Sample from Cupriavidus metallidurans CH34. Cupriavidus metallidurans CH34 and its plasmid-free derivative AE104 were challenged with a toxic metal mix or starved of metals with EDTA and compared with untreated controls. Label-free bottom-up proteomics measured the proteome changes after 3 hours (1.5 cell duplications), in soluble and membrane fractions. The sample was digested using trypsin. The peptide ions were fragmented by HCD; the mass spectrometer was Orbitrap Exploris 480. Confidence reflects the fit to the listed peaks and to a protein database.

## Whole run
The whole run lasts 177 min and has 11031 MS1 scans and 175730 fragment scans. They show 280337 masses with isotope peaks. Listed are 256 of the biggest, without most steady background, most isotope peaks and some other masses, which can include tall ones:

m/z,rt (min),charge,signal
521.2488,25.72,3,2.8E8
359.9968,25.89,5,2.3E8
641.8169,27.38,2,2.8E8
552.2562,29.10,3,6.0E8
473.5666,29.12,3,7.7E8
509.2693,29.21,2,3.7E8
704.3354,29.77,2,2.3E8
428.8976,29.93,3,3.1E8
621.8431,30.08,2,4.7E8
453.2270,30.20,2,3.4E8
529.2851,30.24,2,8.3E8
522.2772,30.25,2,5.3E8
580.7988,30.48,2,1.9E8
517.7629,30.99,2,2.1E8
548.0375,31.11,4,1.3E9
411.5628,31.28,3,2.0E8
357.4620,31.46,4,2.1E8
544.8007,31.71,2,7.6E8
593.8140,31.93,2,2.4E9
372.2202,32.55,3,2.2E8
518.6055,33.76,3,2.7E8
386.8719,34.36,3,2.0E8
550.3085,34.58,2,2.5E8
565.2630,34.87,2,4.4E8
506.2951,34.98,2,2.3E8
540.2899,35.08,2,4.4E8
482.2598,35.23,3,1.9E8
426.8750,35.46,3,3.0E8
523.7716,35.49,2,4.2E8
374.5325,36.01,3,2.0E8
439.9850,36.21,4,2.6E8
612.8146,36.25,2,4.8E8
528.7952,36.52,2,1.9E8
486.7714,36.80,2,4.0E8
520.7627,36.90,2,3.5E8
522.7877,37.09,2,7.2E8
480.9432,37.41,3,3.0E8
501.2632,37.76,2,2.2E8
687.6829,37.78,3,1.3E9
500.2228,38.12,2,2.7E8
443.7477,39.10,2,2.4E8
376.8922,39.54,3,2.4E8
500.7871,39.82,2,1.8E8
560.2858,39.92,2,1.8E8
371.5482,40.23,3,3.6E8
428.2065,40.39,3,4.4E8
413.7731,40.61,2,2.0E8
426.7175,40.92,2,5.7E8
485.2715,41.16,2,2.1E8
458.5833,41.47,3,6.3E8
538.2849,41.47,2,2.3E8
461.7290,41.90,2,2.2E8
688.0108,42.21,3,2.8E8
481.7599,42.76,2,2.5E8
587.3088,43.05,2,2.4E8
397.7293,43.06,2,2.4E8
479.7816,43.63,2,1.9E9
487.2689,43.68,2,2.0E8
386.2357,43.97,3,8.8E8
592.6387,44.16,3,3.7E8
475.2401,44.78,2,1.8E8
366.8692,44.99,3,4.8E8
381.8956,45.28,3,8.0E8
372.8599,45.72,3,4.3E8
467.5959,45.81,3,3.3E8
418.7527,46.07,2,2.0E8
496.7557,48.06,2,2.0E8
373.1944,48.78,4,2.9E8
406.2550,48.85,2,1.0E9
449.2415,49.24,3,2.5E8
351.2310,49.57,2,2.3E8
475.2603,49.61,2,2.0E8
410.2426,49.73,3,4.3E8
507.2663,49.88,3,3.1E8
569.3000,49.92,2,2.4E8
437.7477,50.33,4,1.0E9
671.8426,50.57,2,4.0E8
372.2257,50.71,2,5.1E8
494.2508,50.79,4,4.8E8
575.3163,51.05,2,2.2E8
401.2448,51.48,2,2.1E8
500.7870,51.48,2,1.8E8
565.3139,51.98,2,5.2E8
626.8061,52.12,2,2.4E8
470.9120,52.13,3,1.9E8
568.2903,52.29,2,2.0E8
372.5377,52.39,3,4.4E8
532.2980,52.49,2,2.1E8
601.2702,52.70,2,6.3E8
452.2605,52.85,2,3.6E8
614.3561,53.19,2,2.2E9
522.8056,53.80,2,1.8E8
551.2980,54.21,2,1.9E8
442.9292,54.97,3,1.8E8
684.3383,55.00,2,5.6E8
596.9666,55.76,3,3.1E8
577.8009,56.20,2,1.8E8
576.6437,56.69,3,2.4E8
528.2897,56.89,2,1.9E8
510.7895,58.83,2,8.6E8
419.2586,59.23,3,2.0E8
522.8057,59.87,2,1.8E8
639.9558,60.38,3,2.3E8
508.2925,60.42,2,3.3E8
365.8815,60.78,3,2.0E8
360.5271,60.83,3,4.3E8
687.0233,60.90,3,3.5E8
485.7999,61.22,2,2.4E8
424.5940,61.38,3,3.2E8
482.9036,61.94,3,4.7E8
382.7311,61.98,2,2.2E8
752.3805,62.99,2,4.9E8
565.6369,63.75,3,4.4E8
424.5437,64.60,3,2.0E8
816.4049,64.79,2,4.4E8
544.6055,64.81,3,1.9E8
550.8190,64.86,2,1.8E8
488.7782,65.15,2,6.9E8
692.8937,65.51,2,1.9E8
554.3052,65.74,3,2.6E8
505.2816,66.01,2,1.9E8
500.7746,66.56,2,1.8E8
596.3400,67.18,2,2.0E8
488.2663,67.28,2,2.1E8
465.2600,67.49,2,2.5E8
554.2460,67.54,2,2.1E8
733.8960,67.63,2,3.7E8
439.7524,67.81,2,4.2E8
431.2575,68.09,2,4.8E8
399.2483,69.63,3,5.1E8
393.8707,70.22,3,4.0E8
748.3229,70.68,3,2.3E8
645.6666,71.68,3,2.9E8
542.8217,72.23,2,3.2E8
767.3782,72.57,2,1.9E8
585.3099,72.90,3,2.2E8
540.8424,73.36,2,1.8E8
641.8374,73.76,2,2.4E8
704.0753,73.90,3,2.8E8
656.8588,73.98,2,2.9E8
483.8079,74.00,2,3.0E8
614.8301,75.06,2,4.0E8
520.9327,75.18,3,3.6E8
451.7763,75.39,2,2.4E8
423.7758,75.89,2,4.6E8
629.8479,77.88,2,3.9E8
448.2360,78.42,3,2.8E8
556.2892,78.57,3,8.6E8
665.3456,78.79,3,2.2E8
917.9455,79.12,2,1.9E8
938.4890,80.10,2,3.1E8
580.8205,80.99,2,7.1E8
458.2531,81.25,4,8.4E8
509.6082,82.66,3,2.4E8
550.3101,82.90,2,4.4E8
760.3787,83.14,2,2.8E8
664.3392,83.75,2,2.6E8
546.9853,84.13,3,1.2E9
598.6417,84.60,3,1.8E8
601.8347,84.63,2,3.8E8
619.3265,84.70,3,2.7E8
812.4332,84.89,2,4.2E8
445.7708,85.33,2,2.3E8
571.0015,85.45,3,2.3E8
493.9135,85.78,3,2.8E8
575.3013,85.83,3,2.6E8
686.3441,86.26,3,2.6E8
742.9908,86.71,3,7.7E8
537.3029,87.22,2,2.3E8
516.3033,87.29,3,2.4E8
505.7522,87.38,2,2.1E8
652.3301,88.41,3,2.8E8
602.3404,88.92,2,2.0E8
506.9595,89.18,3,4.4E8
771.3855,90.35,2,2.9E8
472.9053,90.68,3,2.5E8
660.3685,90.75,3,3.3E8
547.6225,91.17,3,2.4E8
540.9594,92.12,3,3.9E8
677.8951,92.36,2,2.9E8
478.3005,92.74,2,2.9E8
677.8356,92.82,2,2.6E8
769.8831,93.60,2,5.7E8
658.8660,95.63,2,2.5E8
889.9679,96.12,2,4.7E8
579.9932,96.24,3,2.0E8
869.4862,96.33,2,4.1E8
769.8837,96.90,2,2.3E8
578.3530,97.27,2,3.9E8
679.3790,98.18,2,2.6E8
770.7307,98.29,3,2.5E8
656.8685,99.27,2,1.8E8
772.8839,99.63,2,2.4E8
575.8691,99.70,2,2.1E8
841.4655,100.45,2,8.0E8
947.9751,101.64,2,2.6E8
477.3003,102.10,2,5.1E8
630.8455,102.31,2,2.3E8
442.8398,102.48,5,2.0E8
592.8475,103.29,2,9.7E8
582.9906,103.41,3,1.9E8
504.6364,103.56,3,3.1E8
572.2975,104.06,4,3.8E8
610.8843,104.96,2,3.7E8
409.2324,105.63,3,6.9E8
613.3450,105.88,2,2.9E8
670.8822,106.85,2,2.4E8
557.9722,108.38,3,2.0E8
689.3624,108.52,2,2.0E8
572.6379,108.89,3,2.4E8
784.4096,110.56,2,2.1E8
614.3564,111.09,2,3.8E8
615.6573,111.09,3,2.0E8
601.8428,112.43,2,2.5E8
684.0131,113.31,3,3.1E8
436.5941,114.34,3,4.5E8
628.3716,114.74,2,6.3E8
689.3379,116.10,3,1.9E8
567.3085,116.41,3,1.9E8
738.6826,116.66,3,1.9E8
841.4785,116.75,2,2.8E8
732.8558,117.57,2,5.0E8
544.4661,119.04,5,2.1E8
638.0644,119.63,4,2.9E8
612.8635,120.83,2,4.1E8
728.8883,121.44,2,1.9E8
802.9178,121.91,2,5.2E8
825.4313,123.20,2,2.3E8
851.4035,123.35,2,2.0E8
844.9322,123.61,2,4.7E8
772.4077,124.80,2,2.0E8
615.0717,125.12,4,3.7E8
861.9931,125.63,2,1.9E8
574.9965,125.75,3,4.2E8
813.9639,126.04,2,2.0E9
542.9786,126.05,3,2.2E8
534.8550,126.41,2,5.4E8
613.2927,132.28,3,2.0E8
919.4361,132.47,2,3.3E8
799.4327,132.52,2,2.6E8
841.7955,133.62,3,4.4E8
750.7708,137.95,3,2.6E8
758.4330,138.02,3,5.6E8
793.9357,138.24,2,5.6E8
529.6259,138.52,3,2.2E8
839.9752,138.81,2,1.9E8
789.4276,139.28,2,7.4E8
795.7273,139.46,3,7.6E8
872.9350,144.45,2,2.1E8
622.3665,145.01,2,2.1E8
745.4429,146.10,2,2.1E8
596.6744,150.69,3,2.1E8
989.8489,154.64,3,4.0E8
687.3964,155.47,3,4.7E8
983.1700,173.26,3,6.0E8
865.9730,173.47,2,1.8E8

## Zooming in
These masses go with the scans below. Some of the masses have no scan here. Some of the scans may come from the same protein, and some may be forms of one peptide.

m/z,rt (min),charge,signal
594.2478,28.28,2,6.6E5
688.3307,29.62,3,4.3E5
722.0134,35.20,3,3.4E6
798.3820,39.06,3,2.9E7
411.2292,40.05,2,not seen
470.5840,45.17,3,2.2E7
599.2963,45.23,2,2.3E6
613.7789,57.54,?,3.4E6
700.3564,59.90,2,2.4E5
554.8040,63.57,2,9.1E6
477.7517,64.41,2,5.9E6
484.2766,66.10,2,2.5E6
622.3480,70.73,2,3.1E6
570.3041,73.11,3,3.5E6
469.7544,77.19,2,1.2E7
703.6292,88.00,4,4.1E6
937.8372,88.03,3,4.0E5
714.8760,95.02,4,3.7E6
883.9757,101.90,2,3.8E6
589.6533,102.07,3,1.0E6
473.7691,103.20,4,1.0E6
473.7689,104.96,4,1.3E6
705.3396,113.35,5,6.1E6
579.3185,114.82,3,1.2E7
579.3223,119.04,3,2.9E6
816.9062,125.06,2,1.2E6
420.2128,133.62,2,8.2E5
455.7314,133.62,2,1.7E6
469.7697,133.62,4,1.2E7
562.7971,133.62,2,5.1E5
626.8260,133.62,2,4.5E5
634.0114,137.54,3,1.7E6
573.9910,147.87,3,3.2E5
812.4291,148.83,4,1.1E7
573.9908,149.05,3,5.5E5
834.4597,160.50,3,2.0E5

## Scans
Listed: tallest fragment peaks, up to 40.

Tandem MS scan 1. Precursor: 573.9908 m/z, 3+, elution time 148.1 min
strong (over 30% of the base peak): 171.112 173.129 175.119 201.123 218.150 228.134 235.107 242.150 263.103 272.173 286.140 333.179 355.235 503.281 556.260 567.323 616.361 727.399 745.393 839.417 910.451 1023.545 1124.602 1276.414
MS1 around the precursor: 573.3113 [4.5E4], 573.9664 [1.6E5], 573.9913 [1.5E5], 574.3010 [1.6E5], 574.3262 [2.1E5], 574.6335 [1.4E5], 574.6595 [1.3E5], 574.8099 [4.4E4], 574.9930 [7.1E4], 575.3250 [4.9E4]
Possible peptides:
1. IQILQTLAGMLEHPR: 99%
Source protein: Transcriptional regulator, TetR family (ttk, Q1LS48)
Annotation: 175.119 y1+, 242.150 b2+, 272.173 y2+, 355.235 b3+, 839.417 y7+, 910.451 y8+, 1023.545 y9+, 1124.602 y10+

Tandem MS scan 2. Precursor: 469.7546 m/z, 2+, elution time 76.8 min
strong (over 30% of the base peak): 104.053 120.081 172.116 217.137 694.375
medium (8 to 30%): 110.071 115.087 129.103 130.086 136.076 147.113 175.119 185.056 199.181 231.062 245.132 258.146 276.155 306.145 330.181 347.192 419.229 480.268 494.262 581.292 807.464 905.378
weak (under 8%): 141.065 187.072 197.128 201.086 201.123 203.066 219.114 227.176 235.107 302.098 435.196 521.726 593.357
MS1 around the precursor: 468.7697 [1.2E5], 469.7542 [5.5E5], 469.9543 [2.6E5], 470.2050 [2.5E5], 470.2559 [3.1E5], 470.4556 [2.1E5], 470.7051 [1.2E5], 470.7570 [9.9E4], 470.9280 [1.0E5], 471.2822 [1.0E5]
Possible peptides:
1. MLLSFAEK: 99%
Source protein: Transcriptional regulator, TetR family (ttk, Q1LS48)
Annotation: 104.053 Imm-M, 120.081 Imm-F, 129.103 y1-H2O+, 130.086 y1-NH3+, 147.113 y1+, 199.181 internal LL-CO, 201.086 internal AE, 201.123 internal LS, 217.137 a2+, 219.114 internal FA, 227.176 internal LL, 235.107 internal SF, 245.132 b2+, 258.146 y2-H2O+, 276.155 y2+, 306.145 internal SFA, 347.192 y3+, 419.229 internal LSFA, 494.262 y4+, 581.292 y5+, 694.375 y6+, 807.464 y7+

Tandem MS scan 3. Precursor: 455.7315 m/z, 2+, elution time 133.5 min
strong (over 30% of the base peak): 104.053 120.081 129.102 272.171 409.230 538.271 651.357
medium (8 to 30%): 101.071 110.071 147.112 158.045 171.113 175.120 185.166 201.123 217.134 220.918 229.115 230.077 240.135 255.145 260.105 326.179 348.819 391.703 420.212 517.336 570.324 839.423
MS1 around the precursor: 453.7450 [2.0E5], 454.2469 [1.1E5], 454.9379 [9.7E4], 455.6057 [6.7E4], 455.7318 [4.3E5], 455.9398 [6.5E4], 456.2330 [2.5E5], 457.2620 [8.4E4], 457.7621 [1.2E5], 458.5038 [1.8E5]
Compared with scan 1, this peptide measures about 809.50 Da lighter. Recurring here: that scan's y1+, y2+ and y7+.
Possible peptides:
1. AGMLEHPR: 99%
Source protein: Transcriptional regulator, TetR family (ttk, Q1LS48)
Annotation: 101.071 a2+, 104.053 Imm-M, 110.071 Imm-H, 175.120 y1+, 255.145 y2-NH3+, 260.105 b3+, 272.171 y2+, 326.179 y5++, 391.703 y6++, 409.230 y3+, 420.212 y7++, 538.271 y4+, 651.357 y5+, 839.423 y7+

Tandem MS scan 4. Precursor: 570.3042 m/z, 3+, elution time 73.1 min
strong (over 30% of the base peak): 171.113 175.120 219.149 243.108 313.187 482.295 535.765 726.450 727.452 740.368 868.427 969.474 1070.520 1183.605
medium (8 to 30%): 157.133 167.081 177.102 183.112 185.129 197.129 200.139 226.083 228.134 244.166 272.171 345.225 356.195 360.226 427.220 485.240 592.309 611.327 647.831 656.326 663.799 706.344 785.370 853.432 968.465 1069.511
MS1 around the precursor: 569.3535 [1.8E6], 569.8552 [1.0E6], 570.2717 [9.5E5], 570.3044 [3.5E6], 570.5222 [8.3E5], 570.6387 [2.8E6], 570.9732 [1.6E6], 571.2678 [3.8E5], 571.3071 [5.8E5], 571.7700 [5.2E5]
Possible peptides:
1. GLINQITTQEEHGLR: 99%
Source protein: Transcriptional regulator, TetR family (ttk, Q1LS48)
Annotation: 171.113 b2+, 175.120 y1+, 200.139 internal IN-CO, 228.134 internal IN, 243.108 internal NQ, 345.225 y3+, 356.195 internal INQ, 485.240 y8++, 535.765 y9++, 592.309 y10++, 611.327 y5+, 740.368 y6+, 868.427 y7+, 969.474 y8+, 1070.520 y9+, 1183.605 y10+

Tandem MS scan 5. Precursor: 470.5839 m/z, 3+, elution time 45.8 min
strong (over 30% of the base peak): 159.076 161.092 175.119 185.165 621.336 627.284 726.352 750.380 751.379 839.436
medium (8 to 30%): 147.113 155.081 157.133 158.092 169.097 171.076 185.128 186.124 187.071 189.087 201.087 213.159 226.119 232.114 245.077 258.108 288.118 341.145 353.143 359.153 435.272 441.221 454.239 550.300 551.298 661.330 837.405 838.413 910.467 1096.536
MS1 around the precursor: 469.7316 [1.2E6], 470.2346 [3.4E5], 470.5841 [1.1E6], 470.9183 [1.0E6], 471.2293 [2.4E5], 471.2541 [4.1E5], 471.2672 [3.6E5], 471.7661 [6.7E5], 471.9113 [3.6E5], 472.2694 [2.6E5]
Possible peptides:
1. VLTGEALVGEHER: 99%
Source protein: Transcriptional regulator, TetR family (ttk, Q1LS48)
Annotation: 157.133 internal AL-CO, 158.092 y1-NH3+, 159.076 internal TG, 175.119 y1+, 185.128 internal AL, 185.165 a2+, 187.071 internal GE, 201.087 internal EA, 213.159 b2+, 258.108 internal GEA, 288.118 internal TGE, 359.153 internal TGEA, 441.221 y3+, 627.284 y5+, 726.352 y6+, 839.436 y7+, 910.467 y8+, 1096.536 y10+

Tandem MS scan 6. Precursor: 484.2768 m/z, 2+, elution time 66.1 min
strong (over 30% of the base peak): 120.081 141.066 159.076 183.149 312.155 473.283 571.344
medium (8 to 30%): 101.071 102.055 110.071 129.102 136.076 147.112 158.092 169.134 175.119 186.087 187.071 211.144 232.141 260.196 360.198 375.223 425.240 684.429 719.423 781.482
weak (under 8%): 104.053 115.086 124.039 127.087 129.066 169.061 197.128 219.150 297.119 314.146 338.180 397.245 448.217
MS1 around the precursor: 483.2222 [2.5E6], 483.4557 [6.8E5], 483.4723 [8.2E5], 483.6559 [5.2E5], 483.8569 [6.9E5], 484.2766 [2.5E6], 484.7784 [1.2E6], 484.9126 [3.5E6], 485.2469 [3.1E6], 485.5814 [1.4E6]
Possible peptides:
1. GEPLPVDLK: 99%
Source protein: Hydro-lyases, Fe-S type, tartrate/fumarate subfamily, beta region (fumB, Q1LBZ6)
Annotation: 102.055 Imm-E, 129.102 y1-H2O+, 147.112 y1+, 159.076 a2+, 169.061 b2-H2O+, 187.071 b2+, 260.196 y2+, 312.155 internal PVD, 375.223 y3+, 425.240 internal LPVD, 571.344 y5+, 684.429 y6+, 781.482 y7+

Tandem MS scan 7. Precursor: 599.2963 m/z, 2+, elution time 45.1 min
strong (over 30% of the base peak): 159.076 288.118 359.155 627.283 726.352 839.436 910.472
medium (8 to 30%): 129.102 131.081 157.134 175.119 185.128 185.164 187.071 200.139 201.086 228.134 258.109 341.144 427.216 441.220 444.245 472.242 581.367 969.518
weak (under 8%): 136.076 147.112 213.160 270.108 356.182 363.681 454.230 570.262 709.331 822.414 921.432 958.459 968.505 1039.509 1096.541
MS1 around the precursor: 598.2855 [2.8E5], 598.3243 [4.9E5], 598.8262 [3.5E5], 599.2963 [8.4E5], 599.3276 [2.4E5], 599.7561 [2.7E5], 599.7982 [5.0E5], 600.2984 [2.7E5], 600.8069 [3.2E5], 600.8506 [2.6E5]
Relative to scan 5, this peptide measures about 212.15 Da lighter. Shared peaks include scan 5's y1+, y3+, y5+, y6+, y7+, y8+ and y10+.
Possible peptides:
1. TGEALVGEHER: 99%
Source protein: Transcriptional regulator, TetR family (ttk, Q1LS48)
Annotation: 131.081 a2+, 157.134 internal AL-CO, 159.076 b2+, 175.119 y1+, 185.128 internal AL, 185.164 internal LV-CO, 187.071 internal GE, 201.086 internal EA, 213.160 internal LV, 258.109 internal GEA, 270.108 b3-H2O+, 288.118 b3+, 341.144 b4-H2O+, 359.155 b4+, 363.681 y6++, 441.220 y3+, 444.245 a5+, 454.230 b5-H2O+, 472.242 b5+, 570.262 y4+, 627.283 y5+, 709.331 y6-NH3+, 726.352 y6+, 822.414 y7-NH3+, 839.436 y7+, 910.472 y8+, 1039.509 y9+, 1096.541 y10+

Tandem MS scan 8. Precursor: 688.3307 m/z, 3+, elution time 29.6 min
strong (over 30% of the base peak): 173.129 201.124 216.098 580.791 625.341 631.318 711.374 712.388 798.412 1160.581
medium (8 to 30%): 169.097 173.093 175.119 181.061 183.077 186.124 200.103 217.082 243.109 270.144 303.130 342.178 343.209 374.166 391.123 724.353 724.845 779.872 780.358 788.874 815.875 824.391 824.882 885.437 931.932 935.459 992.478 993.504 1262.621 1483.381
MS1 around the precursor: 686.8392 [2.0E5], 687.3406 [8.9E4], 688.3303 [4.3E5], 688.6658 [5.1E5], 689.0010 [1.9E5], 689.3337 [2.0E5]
Possible peptides:
1. ISSQAEADTPAGHSPEAAPAR: 99%
Source protein: Transcriptional regulator, TetR family (ttk, Q1LS48)
Annotation: 169.097 internal PA, 173.129 a2+, 175.119 y1+, 200.103 internal QA, 201.124 b2+, 216.098 internal SQ, 217.082 internal DT, 270.144 b3-H2O+, 303.130 internal SSQ, 343.209 y3+, 374.166 internal SSQA, 580.791 y12++, 631.318 y13++, 711.374 y7+, 724.353 y15++, 779.872 y16-H2O++, 780.358 y16-NH3++, 788.874 y16++, 798.412 y8+, 815.875 y17-NH3++, 824.391 y17++, 931.932 y19++, 935.459 y9+, 992.478 y10+, 1160.581 y12+

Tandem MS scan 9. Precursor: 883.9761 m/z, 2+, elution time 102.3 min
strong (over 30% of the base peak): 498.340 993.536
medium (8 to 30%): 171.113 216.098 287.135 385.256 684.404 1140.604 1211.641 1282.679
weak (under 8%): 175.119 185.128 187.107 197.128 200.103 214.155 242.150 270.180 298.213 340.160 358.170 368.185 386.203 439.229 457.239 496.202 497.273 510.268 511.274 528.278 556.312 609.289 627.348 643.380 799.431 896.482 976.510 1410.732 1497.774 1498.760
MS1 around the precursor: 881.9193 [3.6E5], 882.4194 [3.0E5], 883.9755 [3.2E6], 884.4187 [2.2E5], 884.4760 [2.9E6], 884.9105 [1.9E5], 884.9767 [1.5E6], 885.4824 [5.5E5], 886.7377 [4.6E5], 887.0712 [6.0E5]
Possible peptides:
1. VAVSQAAFPPDADIPLR: 99%
Source protein: Transcriptional regulator, TetR family (ttk, Q1LS48)
Annotation: 171.113 b2+, 175.119 y1+, 187.107 internal VS, 200.103 internal QA, 216.098 internal SQ, 270.180 b3+, 287.135 internal SQA, 358.170 internal SQAA, 385.256 y3+, 386.203 internal AVSQ, 496.202 internal PPDAD, 497.273 y9++, 498.340 y4+, 556.312 b6+, 609.289 internal PPDADI, 627.348 b7+, 684.404 y6+, 799.431 y7+, 896.482 y8+, 976.510 y9-NH3+, 993.536 y9+, 1140.604 y10+, 1211.641 y11+, 1282.679 y12+, 1410.732 y13+, 1497.774 y14+

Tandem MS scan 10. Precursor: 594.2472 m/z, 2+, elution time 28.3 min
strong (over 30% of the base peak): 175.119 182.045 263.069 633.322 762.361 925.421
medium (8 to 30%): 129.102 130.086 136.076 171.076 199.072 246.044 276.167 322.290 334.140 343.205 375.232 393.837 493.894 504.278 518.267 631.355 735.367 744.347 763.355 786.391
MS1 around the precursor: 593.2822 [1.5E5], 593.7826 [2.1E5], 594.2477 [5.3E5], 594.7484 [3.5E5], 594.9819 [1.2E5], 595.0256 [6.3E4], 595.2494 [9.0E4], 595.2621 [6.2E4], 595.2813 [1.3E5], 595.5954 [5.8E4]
Possible peptides:
1. DM[+15.9949]YEEEVTR: 99%
Source protein: Hydro-lyases, Fe-S type, tartrate/fumarate subfamily, beta region (fumB, Q1LBZ6)
Annotation: 136.076 Imm-Y, 175.119 y1+, 199.072 b2-CH4SO+, 263.069 b2+, 276.167 y2+, 375.232 y3+, 504.278 y4+, 633.322 y5+, 744.347 y6-H2O+, 762.361 y6+, 925.421 y7+

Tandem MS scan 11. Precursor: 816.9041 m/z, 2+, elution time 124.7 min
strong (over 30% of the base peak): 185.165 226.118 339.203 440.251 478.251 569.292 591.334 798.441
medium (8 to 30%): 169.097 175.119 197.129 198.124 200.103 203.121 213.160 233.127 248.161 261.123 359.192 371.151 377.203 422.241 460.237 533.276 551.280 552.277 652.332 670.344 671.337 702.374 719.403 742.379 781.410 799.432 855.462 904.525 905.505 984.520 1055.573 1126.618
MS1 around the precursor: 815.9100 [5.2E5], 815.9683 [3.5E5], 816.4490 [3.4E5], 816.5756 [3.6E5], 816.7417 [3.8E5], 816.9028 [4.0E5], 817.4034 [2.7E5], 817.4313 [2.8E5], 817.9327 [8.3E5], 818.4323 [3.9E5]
Possible peptides:
1. MDPYATVLFEYGVK: 90%
Source protein: Hydro-lyases, Fe-S type, tartrate/fumarate subfamily, beta region (fumB, Q1LBZ6)
Annotation: 742.379 y6+, 855.462 y7+, 1055.573 y9+, 1126.618 y10+

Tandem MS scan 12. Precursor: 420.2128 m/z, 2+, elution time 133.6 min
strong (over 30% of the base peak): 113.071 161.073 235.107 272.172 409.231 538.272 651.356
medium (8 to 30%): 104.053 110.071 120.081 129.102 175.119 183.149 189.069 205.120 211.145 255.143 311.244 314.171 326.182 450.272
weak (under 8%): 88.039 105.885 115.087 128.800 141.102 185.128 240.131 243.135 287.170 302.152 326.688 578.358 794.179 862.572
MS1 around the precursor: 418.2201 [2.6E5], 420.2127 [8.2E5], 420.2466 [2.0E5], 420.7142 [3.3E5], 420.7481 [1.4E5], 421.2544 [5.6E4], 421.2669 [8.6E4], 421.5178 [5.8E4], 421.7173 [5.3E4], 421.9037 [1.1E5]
Relative to scan 3, the neutral mass is about 71.04 Da lighter. The two peak together, so the shorter may have broken off the longer in the ion source. Recurring here: that scan's y1+, y2+, y3+, y4+, y5+ and y5++. Shifted by that mass: scan 3's b3+ to 189.069 (b2+ here).
Possible peptides:
1. GMLEHPR: 99%
Source protein: Transcriptional regulator, TetR family (ttk, Q1LS48)
Annotation: 104.053 Imm-M, 110.071 Imm-H, 161.073 a2+, 175.119 y1+, 189.069 b2+, 243.135 internal LE, 255.143 y2-NH3+, 272.172 y2+, 302.152 b3+, 326.182 y5++, 409.231 y3+, 538.272 y4+, 651.356 y5+

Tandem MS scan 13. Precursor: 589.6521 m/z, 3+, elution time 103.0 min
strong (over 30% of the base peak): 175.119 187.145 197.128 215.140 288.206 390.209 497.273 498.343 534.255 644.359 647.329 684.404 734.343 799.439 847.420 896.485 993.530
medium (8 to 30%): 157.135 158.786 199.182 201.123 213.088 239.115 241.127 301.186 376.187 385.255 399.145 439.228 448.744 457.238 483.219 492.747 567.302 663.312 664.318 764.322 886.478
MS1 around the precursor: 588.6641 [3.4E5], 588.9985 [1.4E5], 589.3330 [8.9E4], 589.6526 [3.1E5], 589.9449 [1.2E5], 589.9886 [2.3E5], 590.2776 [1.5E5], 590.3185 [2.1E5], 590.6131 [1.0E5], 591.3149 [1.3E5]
The same neutral mass as scan 9, in a different charge state. The peaks in common include that scan's y1+, y3+, y4+, y6+, y7+, y8+, y9+ and y9++.
Possible peptides:
1. VAVSQAAFPPDADIPLR: 99%
Source protein: Transcriptional regulator, TetR family (ttk, Q1LS48)
Annotation: 175.119 y1+, 288.206 y2+, 385.255 y3+, 448.744 y8++, 497.273 y9++, 498.343 y4+, 684.404 y6+, 799.439 y7+, 896.485 y8+, 993.530 y9+

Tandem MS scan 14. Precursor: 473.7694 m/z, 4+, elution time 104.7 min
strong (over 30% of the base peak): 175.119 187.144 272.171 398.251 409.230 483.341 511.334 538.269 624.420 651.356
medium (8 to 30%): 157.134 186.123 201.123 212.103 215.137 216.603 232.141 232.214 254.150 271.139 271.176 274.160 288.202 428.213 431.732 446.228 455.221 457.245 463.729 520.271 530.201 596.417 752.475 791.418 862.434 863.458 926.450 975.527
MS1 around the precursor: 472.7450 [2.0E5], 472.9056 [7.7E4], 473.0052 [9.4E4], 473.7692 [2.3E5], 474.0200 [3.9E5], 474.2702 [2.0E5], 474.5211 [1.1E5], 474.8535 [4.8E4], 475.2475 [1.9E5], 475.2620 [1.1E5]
Relative to scan 3, the neutral mass is about 981.60 Da heavier. Recurring here: that scan's y1+, y2+, y3+, y4+ and y5+.
Possible peptides:
1. RIQILQTLAGM[+15.9949]LEHPR: 99%
Source protein: Transcriptional regulator, TetR family (ttk, Q1LS48)
Annotation: 175.119 y1+, 187.144 internal TL-CO, 215.137 internal TL, 272.171 y2+, 398.251 b3+, 409.230 y3+, 428.213 y7++, 431.732 y8-CH4SO++, 463.729 y8++, 483.341 a4+, 511.334 b4+, 520.271 y9++, 538.269 y4+, 624.420 b5+, 651.356 y5+, 752.475 b6+, 791.418 y7-CH4SO+, 926.450 y8+

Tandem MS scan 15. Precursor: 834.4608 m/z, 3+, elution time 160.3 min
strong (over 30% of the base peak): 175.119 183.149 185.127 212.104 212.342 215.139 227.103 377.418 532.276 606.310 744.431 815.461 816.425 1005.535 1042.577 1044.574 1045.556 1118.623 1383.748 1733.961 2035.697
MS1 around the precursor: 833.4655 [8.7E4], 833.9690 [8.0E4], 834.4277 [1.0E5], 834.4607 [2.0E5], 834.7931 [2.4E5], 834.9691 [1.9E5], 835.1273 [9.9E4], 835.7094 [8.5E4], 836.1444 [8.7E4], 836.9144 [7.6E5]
Possible peptides:
1. LPPPTSGNIQLPELTQAVIDELR: 90%
Source protein: Protein CR006 P-loop domain-containing protein (Rmet_5563, Q1LBQ4)
Annotation: 175.119 y1+, 183.149 a2+, 215.139 internal LT, 227.103 internal PE, 532.276 y4+, 744.431 y6+, 815.461 y7+, 1005.535 b10+, 1044.574 y9+, 1118.623 b11+, 1383.748 y12+

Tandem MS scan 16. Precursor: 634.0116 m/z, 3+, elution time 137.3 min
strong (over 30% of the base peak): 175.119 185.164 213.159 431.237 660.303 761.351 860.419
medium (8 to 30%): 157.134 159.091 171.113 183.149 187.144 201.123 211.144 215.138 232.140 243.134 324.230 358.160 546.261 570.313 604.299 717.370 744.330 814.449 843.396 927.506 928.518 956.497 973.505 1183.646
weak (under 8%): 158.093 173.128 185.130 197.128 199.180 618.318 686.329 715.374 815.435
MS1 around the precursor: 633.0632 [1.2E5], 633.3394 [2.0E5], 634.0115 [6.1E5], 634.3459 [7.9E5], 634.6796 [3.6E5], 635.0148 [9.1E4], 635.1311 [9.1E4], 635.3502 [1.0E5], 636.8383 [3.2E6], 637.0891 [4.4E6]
Possible peptides:
1. LVIEDFPLLVTNDAQGR: 99%
Source protein: Hydro-lyases, Fe-S type, tartrate/fumarate subfamily, beta region (fumB, Q1LBZ6)
Annotation: 158.093 y1-NH3+, 173.128 internal VT-CO, 175.119 y1+, 183.149 internal PL-CO, 185.164 a2+, 201.123 internal VT, 211.144 internal PL, 213.159 b2+, 215.138 internal IE-CO, 232.140 y2+, 243.134 internal IE, 324.230 internal PLL, 358.160 internal IED, 431.237 y4+, 546.261 y5+, 570.313 b5+, 660.303 y6+, 717.370 b6+, 744.330 y7-NH3+, 761.351 y7+, 843.396 y8-NH3+, 860.419 y8+, 927.506 b8+, 973.505 y9+, 1183.646 y11+

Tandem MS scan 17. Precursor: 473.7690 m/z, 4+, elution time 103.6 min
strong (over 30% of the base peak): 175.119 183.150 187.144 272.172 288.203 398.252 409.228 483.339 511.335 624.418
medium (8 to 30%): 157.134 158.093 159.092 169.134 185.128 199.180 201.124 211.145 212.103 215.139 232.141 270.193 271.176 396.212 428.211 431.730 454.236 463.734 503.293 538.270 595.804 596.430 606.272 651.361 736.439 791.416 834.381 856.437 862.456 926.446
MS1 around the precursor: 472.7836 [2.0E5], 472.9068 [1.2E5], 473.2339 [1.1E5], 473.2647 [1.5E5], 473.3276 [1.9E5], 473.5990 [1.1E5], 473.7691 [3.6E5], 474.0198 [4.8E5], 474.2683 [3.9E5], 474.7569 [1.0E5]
The same precursor as scan 14. The peaks in common include scan 14's y1+, y2+, y3+, y4+, y5+, y7++, y8+ and y8++.
Possible peptides:
1. RIQILQTLAGM[+15.9949]LEHPR: 99%
Source protein: Transcriptional regulator, TetR family (ttk, Q1LS48)
Annotation: 157.134 internal LA-CO, 158.093 y1-NH3+, 175.119 y1+, 185.128 internal LA, 187.144 internal TL-CO, 215.139 internal TL, 270.193 b2+, 272.172 y2+, 396.212 y7-CH4SO++, 398.252 b3+, 409.228 y3+, 428.211 y7++, 431.730 y8-CH4SO++, 463.734 y8++, 483.339 a4+, 511.335 b4+, 538.270 y4+, 624.418 b5+, 651.361 y5+, 791.416 y7-CH4SO+, 862.456 y8-CH4SO+, 926.446 y8+

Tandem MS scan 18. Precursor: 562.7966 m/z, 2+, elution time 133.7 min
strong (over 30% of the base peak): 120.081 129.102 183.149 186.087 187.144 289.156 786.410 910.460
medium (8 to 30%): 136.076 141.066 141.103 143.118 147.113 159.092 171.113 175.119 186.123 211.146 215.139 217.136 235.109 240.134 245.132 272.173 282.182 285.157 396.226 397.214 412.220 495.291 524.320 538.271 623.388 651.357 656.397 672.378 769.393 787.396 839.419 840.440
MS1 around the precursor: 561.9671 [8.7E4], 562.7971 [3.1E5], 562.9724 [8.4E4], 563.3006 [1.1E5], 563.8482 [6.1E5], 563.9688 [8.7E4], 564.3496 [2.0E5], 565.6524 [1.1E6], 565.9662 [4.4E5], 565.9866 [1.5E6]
Compared with scan 3, the neutral mass is about 214.13 Da heavier. The two peak together, so the shorter may have broken off the longer in the ion source. The peaks in common include scan 3's y1+, y2+, y4+, y5+ and y7+.
Possible peptides:
1. TLAGMLEHPR: 99%
Source protein: Transcriptional regulator, TetR family (ttk, Q1LS48)
Annotation: 175.119 y1+, 187.144 a2+, 215.139 b2+, 272.173 y2+, 538.271 y4+, 651.357 y5+, 839.419 y7+, 910.460 y8+

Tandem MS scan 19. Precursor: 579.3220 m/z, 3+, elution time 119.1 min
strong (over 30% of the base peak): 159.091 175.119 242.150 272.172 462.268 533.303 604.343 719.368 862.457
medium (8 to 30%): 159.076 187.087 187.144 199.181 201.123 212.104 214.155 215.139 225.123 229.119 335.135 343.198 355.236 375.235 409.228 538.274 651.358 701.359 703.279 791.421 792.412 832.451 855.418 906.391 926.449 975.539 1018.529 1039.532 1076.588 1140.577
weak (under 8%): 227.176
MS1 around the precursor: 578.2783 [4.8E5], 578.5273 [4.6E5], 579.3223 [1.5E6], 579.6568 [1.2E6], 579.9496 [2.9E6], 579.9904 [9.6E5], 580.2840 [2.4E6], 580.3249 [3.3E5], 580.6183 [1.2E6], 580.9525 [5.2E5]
Against scan 1, this peptide measures about 15.99 Da heavier. Shared peaks include scan 1's b2+, b3+, y1+ and y2+. Shifted by that mass: that scan's y7+ to 855.418, y8+ to 926.449, y9+ to 1039.532, y10+ to 1140.577.
Possible peptides:
1. IQILQTLAGM[+15.9949]LEHPR: 99%
Source protein: Transcriptional regulator, TetR family (ttk, Q1LS48)
Annotation: 175.119 y1+, 214.155 a2+, 225.123 b2-NH3+, 242.150 b2+, 272.172 y2+, 343.198 internal LQT, 355.236 b3+, 409.228 y3+, 538.274 y4+, 651.358 y5+, 791.421 y7-CH4SO+, 855.418 y7+, 862.457 y8-CH4SO+, 926.449 y8+, 975.539 y9-CH4SO+, 1039.532 y9+, 1076.588 y10-CH4SO+, 1140.577 y10+

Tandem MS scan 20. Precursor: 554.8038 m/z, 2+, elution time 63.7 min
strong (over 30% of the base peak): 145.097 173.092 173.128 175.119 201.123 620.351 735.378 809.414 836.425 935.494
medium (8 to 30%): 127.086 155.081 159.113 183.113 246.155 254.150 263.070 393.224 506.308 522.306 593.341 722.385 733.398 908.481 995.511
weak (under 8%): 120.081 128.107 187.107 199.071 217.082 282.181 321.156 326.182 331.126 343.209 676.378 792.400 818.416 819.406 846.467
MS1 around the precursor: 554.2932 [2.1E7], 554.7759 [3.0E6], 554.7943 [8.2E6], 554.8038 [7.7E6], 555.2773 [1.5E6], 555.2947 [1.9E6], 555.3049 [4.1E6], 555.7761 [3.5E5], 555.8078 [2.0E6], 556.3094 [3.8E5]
Possible peptides:
1. LSVSEAALYR: 99%
Source protein: Transcriptional regulator, TetR family (ttk, Q1LS48)
Annotation: 173.128 a2+, 175.119 y1+, 183.113 b2-H2O+, 201.123 b2+, 282.181 b3-H2O+, 321.156 y2-NH3+, 522.306 y4+, 593.341 y5+, 722.385 y6+, 809.414 y7+, 908.481 y8+, 995.511 y9+
Probable co-eluting peptide: ATVTDNLFAR, 2+, precursor 554.29. Ions: 173.092 b2+, 246.155 y2+, 393.224 y3+, 506.308 y4+, 620.351 y5+, 735.378 y6+, 836.425 y7+, 935.494 y8+

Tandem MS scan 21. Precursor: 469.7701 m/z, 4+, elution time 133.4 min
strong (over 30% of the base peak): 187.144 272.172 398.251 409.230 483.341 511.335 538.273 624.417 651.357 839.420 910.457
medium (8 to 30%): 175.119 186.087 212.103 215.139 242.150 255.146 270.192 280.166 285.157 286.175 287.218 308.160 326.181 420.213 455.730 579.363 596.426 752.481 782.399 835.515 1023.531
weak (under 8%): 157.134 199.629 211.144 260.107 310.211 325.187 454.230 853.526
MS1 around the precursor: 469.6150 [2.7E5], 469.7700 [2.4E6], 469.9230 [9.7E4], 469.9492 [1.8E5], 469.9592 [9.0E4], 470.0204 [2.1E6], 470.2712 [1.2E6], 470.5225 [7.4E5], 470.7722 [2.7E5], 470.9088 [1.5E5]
Compared with scan 17, the neutral mass is about 16.00 Da lighter. Recurring here: that scan's b3+, b4+, b5+, y1+, y2+, y3+, y4+ and y5+. Moved by the same mass, divided by the ion's charge: that scan's y7++ to 420.213, y8+ to 910.457, y8++ to 455.730.
Possible peptides:
1. RIQILQTLAGMLEHPR: 99%
Source protein: Transcriptional regulator, TetR family (ttk, Q1LS48)
Annotation: 175.119 y1+, 187.144 internal TL-CO, 199.629 b3++, 215.139 internal TL, 242.150 internal IQ, 255.146 y2-NH3+, 260.107 internal AGM, 270.192 b2+, 272.172 y2+, 286.175 internal TLA, 326.181 y5++, 398.251 b3+, 409.230 y3+, 420.213 y7++, 455.730 y8++, 483.341 a4+, 511.335 b4+, 538.273 y4+, 596.426 a5+, 624.417 b5+, 651.357 y5+, 752.481 b6+, 782.399 y6+, 835.515 b7-H2O+, 839.420 y7+, 853.526 b7+, 910.457 y8+, 1023.531 y9+

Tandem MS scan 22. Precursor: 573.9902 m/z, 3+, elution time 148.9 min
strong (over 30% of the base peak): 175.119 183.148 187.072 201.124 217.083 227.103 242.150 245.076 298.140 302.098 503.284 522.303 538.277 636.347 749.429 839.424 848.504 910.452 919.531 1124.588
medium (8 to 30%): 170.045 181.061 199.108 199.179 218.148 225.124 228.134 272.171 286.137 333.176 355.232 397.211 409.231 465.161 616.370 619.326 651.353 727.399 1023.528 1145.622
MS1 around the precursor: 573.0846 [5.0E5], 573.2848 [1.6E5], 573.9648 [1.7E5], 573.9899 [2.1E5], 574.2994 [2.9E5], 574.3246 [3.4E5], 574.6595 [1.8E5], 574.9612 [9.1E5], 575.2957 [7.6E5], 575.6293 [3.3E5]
Same precursor as scan 1. Recurring here: that scan's b2+, b3+, y1+, y2+, y7+, y8+, y9+ and y10+.
Possible peptides:
1. IQILQTLAGMLEHPR: 99%
Source protein: Transcriptional regulator, TetR family (ttk, Q1LS48)
Annotation: 175.119 y1+, 225.124 b2-NH3+, 242.150 b2+, 272.171 y2+, 355.232 b3+, 409.231 y3+, 538.277 y4+, 651.353 y5+, 839.424 y7+, 910.452 y8+, 1023.528 y9+, 1124.588 y10+
Probable co-eluting peptide: DEGYLPEAVLNYLAR, 3+, precursor 574.96. Ions: 245.076 b2+, 302.098 b3+, 465.161 b4+, 522.303 y4+, 636.347 y5+, 749.429 y6+, 848.504 y7+, 919.531 y8+

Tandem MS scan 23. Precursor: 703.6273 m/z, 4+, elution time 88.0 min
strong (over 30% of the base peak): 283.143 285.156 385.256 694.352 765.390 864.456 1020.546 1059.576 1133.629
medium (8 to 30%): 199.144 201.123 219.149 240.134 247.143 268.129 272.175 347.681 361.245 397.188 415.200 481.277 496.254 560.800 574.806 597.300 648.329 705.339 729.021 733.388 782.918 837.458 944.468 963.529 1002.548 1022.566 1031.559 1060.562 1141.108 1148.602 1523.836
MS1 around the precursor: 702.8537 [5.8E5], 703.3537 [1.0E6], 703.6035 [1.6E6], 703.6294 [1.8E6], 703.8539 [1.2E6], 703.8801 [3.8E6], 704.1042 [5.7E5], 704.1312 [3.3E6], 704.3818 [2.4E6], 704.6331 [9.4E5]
Possible peptides:
1. GQVVFYGGPGPTKPGHVIGVVAPTSAYR: 90%
Source protein: Hydro-lyases, Fe-S type, tartrate/fumarate subfamily, beta region (fumB, Q1LBZ6)
Annotation: 199.144 internal VV, 219.149 internal VF-CO, 247.143 internal VF, 268.129 b3-NH3+, 285.156 b3+, 347.681 y6++, 481.277 internal PGPTK, 496.254 y4+, 597.300 y5+, 694.352 b6+, 765.390 y7+, 864.456 y8+, 944.468 b10-H2O+, 963.529 y9+, 1002.548 y20++, 1020.546 y10+, 1022.566 y21-NH3++, 1059.576 b22++, 1133.629 y11+, 1141.108 y23++, 1523.836 y15+

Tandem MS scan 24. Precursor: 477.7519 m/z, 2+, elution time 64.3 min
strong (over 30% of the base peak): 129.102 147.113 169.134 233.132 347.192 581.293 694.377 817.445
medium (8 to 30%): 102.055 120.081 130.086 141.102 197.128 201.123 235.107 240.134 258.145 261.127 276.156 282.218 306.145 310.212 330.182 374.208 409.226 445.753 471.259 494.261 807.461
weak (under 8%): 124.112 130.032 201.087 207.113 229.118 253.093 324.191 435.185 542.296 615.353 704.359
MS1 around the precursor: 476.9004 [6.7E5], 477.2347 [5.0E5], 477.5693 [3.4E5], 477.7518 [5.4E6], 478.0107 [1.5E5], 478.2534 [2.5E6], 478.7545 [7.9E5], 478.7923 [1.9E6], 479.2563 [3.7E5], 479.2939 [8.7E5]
Relative to scan 2, the neutral mass is about 15.99 Da heavier. Recurring here: scan 2's y1+, y2+, y3+, y4+, y5+, y6+ and y7+. Moved by the same mass: that scan's b2+ to 261.127.
Possible peptides:
1. M[+15.9949]LLSFAEK: 99%
Source protein: Transcriptional regulator, TetR family (ttk, Q1LS48)
Annotation: 102.055 Imm-E, 120.081 Imm-F, 129.102 y1-H2O+, 130.086 y1-NH3+, 147.113 y1+, 197.128 b2-CH4SO+, 201.087 internal AE, 201.123 internal LS, 207.113 internal SF-CO, 233.132 a2+, 235.107 internal SF, 258.145 y2-H2O+, 261.127 b2+, 276.156 y2+, 306.145 internal SFA, 310.212 b3-CH4SO+, 347.192 y3+, 374.208 b3+, 435.185 internal SFAE, 445.753 precursor-CH4SO++, 494.261 y4+, 581.293 y5+, 615.353 b6-CH4SO+, 694.377 y6+, 807.461 y7+

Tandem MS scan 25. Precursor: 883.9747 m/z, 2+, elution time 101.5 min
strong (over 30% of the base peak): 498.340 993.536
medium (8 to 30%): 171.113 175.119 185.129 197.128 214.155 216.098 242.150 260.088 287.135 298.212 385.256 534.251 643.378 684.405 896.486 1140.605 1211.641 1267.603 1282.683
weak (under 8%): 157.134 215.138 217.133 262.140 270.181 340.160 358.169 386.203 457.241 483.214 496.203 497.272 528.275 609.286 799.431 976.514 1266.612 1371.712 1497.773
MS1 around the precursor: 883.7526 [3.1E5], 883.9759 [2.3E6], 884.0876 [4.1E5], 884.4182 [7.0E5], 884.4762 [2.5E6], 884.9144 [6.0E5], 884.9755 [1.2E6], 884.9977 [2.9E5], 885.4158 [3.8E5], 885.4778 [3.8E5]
The same neutral mass as scan 13, in a different charge state, but 2 min earlier. Shared peaks include scan 13's y1+, y3+, y4+, y6+, y7+, y8+, y9+ and y9++.
Possible peptides:
1. VAVSQAAFPPDADIPLR: 99%
Source protein: Transcriptional regulator, TetR family (ttk, Q1LS48)
Annotation: 171.113 b2+, 175.119 y1+, 216.098 internal SQ, 270.181 b3+, 287.135 internal SQA, 358.169 internal SQAA, 385.256 y3+, 386.203 internal AVSQ, 496.203 internal PPDAD, 497.272 y9++, 498.340 y4+, 609.286 internal PPDADI, 684.405 y6+, 799.431 y7+, 896.486 y8+, 976.514 y9-NH3+, 993.536 y9+, 1140.605 y10+, 1211.641 y11+, 1282.683 y12+, 1497.773 y14+

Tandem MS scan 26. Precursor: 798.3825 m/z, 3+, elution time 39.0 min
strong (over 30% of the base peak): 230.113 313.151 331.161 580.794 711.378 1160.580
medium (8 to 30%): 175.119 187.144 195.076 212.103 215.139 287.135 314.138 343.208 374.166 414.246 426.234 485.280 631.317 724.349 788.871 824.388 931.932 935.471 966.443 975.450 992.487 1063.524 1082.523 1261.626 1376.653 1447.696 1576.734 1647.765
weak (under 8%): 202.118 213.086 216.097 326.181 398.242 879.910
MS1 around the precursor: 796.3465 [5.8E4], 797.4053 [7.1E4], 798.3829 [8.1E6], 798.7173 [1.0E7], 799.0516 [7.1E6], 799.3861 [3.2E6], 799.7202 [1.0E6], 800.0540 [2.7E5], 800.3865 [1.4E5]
Relative to scan 8, the neutral mass is about 330.16 Da heavier. Shared peaks include scan 8's y10+, y12+, y12++, y13++, y15++, y16++, y17++ and y19++.
Possible peptides:
1. TQTISSQAEADTPAGHSPEAAPAR: 99%
Source protein: Transcriptional regulator, TetR family (ttk, Q1LS48)
Annotation: 175.119 y1+, 187.144 internal TI-CO, 202.118 a2+, 212.103 b2-H2O+, 213.086 b2-NH3+, 215.139 internal TI, 216.097 internal SQ, 230.113 b2+, 287.135 internal SQA, 313.151 b3-H2O+, 314.138 b3-NH3+, 326.181 y3-NH3+, 331.161 b3+, 343.208 y3+, 374.166 internal SSQA, 414.246 y4+, 426.234 b4-H2O+, 485.280 y5+, 580.794 y12++, 631.317 y13++, 711.378 y7+, 724.349 y15++, 788.871 y16++, 824.388 y17++, 879.910 y18-NH3++, 931.932 y19++, 935.471 y9+, 966.443 y20-H2O++, 975.450 y20++, 992.487 y10+, 1063.524 y11+, 1082.523 y22++, 1160.580 y12+, 1261.626 y13+, 1376.653 y14+, 1447.696 y15+, 1576.734 y16+, 1647.765 y17+

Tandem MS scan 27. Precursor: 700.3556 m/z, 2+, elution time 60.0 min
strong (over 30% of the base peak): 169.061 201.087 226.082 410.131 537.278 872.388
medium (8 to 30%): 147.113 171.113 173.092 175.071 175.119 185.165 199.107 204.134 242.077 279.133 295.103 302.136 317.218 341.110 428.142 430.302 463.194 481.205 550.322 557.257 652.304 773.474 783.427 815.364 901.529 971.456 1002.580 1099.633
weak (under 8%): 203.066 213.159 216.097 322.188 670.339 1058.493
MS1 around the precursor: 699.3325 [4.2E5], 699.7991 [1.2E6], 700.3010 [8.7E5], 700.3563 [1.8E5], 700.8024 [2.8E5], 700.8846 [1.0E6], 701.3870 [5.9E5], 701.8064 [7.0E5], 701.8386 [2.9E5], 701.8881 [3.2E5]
Possible peptides: unidentified

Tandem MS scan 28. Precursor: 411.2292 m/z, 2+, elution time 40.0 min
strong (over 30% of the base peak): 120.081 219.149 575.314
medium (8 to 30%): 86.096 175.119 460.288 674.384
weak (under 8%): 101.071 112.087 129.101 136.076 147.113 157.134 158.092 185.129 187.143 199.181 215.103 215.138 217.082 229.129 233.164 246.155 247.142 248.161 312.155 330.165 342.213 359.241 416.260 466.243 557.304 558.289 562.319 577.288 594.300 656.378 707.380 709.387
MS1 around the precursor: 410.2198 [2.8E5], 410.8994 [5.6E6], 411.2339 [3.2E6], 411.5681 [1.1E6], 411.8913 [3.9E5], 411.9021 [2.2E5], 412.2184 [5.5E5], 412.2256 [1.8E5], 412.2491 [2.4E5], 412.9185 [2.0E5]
Possible peptides:
1. FVDTLAR: 98%
Source protein: Hydro-lyases, Fe-S type, tartrate/fumarate subfamily, beta region (fumB, Q1LBZ6)
Annotation: 86.096 Imm-L/I, 112.087 Imm-R-NH3, 120.081 Imm-F, 157.134 internal LA-CO, 158.092 y1-NH3+, 175.119 y1+, 185.129 internal LA, 187.143 internal TL-CO, 215.103 internal VD, 215.138 internal TL, 217.082 internal DT, 219.149 a2+, 246.155 y2+, 247.142 b2+, 312.155 internal DTL-H2O, 330.165 internal DTL, 342.213 y3-NH3+, 359.241 y3+, 460.288 y4+, 557.304 y5-H2O+, 558.289 b5-H2O+, 575.314 y5+, 656.378 y6-H2O+, 674.384 y6+

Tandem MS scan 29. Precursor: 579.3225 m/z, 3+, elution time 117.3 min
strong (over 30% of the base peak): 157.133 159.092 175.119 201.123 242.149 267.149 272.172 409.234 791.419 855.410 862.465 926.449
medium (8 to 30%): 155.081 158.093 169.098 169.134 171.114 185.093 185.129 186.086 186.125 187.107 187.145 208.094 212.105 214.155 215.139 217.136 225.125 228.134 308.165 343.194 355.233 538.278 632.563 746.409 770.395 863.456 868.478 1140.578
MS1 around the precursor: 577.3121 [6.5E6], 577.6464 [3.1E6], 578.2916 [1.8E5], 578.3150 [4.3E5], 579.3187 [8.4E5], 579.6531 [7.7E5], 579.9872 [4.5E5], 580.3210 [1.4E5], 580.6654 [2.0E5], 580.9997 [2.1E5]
Same precursor as scan 19, but 2 min earlier. Recurring here: scan 19's b3+, y1+, y2+, y3+, y4+, y7+, y8+ and y10+.
Possible peptides:
1. IQILQTLAGM[+15.9949]LEHPR: 99%
Source protein: Transcriptional regulator, TetR family (ttk, Q1LS48)
Annotation: 158.093 y1-NH3+, 175.119 y1+, 214.155 a2+, 225.125 b2-NH3+, 242.149 b2+, 272.172 y2+, 343.194 internal LQT, 355.233 b3+, 409.234 y3+, 538.278 y4+, 791.419 y7-CH4SO+, 855.410 y7+, 868.478 precursor++, 926.449 y8+, 1140.578 y10+

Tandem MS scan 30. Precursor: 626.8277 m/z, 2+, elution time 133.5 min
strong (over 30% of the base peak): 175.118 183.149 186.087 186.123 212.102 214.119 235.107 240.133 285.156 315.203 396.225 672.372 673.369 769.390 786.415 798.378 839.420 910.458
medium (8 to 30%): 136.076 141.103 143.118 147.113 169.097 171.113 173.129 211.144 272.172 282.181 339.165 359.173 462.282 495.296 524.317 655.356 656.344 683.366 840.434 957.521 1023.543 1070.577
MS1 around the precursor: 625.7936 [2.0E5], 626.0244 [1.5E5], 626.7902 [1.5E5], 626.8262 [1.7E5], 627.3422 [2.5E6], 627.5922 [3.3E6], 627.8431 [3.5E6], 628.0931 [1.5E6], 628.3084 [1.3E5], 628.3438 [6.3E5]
Compared with scan 18, this peptide measures about 128.06 Da heavier. The two peak together, so the shorter may have broken off the longer in the ion source. Recurring here: scan 18's y1+, y2+, y7+ and y8+.
Possible peptides:
1. QTLAGMLEHPR: 99%
Source protein: Transcriptional regulator, TetR family (ttk, Q1LS48)
Annotation: 175.118 y1+, 212.102 b2-H2O+, 272.172 y2+, 315.203 a3+, 396.225 b4-H2O+, 839.420 y7+, 910.458 y8+, 1023.543 y9+

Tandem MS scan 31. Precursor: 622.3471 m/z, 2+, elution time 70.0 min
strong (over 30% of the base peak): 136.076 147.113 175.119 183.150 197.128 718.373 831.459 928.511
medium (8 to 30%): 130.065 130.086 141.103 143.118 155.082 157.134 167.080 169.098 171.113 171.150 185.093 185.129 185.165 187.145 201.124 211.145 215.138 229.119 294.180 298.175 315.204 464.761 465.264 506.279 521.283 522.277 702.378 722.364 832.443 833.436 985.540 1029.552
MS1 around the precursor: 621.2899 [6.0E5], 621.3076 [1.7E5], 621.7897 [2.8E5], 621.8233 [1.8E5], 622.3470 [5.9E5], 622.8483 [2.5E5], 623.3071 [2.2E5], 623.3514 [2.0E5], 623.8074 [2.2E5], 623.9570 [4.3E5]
Possible peptides:
1. LTTPLTEEAIR: 99%
Source protein: Hydro-lyases, Fe-S type, tartrate/fumarate subfamily, beta region (fumB, Q1LBZ6)
Annotation: 157.134 internal AI-CO, 175.119 y1+, 183.150 internal PL-CO, 185.129 internal AI, 187.145 a2+, 197.128 b2-H2O+, 211.145 internal PL, 215.138 b2+, 298.175 b3-H2O+, 464.761 y8++, 465.264 y8++ isotope, 506.279 y9-H2O++, 718.373 y6+, 831.459 y7+, 928.511 y8+, 1029.552 y9+

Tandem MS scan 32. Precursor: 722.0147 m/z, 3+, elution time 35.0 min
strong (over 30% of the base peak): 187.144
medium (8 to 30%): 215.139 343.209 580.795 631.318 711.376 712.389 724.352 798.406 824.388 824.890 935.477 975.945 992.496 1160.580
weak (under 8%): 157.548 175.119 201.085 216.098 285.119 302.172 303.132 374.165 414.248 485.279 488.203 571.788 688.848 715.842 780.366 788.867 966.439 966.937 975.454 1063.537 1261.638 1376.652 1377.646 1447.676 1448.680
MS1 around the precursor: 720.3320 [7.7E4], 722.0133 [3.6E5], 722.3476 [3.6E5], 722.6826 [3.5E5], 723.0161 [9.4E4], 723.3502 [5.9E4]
Compared with scan 8, the neutral mass is about 101.05 Da heavier. Recurring here: that scan's y9+, y10+, y12+, y12++, y13++, y15++, y16++ and y17++. Moved by the same mass: scan 8's b2+ to 302.172 (b3+ here).
Possible peptides:
1. TISSQAEADTPAGHSPEAAPAR: 99%
Source protein: Transcriptional regulator, TetR family (ttk, Q1LS48)
Annotation: 175.119 y1+, 187.144 a2+, 201.085 internal AE, 215.139 b2+, 216.098 internal SQ, 285.119 internal SSQ-H2O, 302.172 b3+, 303.132 internal SSQ, 343.209 y3+, 374.165 internal SSQA, 414.248 y4+, 485.279 y5+, 571.788 y12-H2O++, 580.795 y12++, 631.318 y13++, 711.376 y7+, 715.842 y15-NH3++, 724.352 y15++, 780.366 y16-NH3++, 788.867 y16++, 798.406 y8+, 824.388 y17++, 824.890 y17++ isotope, 935.477 y9+, 966.439 y20-H2O++, 966.937 y20-NH3++, 975.454 y20++, 992.496 y10+, 1063.537 y11+, 1160.580 y12+, 1261.638 y13+, 1376.652 y14+, 1377.646 y14+ isotope, 1447.676 y15+, 1448.680 y15+ isotope

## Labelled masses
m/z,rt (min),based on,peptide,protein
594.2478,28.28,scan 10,DM[+15.9949]YEEEVTR,fumB
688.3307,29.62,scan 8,ISSQAEADTPAGHSPEAAPAR,ttk
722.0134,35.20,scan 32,TISSQAEADTPAGHSPEAAPAR,ttk
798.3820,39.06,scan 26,TQTISSQAEADTPAGHSPEAAPAR,ttk
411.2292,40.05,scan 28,FVDTLAR,fumB
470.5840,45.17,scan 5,VLTGEALVGEHER,ttk
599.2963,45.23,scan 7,TGEALVGEHER,ttk
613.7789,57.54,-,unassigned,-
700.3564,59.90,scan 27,unassigned,-
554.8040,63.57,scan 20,LSVSEAALYR,ttk
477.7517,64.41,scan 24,M[+15.9949]LLSFAEK,ttk
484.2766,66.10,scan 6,GEPLPVDLK,fumB
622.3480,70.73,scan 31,LTTPLTEEAIR,fumB
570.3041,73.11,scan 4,GLINQITTQEEHGLR,ttk
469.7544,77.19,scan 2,MLLSFAEK,ttk
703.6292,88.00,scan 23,GQVVFYGGPGPTKPGHVIGVVAPTSAYR,fumB
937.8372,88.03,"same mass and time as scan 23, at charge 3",GQVVFYGGPGPTKPGHVIGVVAPTSAYR,fumB
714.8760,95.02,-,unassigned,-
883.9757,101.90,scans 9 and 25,VAVSQAAFPPDADIPLR,ttk
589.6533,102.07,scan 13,VAVSQAAFPPDADIPLR,ttk
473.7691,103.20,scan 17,RIQILQTLAGM[+15.9949]LEHPR,ttk
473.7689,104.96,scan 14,RIQILQTLAGM[+15.9949]LEHPR,ttk
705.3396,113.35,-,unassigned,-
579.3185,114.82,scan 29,IQILQTLAGM[+15.9949]LEHPR,ttk
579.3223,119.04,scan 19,IQILQTLAGM[+15.9949]LEHPR,ttk
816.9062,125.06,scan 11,MDPYATVLFEYGVK,fumB
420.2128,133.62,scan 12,GMLEHPR,ttk
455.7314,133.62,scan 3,AGMLEHPR,ttk
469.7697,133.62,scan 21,RIQILQTLAGMLEHPR,ttk
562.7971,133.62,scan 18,TLAGMLEHPR,ttk
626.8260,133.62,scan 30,QTLAGMLEHPR,ttk
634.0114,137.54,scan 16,LVIEDFPLLVTNDAQGR,fumB
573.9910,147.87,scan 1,IQILQTLAGMLEHPR,ttk
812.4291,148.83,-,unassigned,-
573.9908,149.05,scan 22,IQILQTLAGMLEHPR,ttk
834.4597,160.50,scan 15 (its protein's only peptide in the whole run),LPPPTSGNIQLPELTQAVIDELR,Protein CR006 P-loop domain-containing protein (Q1LBQ4) (rests on one peptide)

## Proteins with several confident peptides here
- Scans 1, 2, 3, 4, 5, 7, 8, 9, 12, 13, 14, 17, 18, 19, 20, 21, 22, 24, 25, 26, 29, 30 and 32: 15 peptides of Transcriptional regulator, TetR family (ttk, Q1LS48). These scans cover residues 2-25, 34-49, 62-71, 93-107, 115-122, 129-141 and 163-179 of its 216 residues.
- Scans 6, 10, 11, 16, 23, 28 and 31: 7 peptides of Hydro-lyases, Fe-S type, tartrate/fumarate subfamily, beta region (fumB, Q1LBZ6). These scans cover residues 6-16, 41-98 and 155-180 of its 187 residues.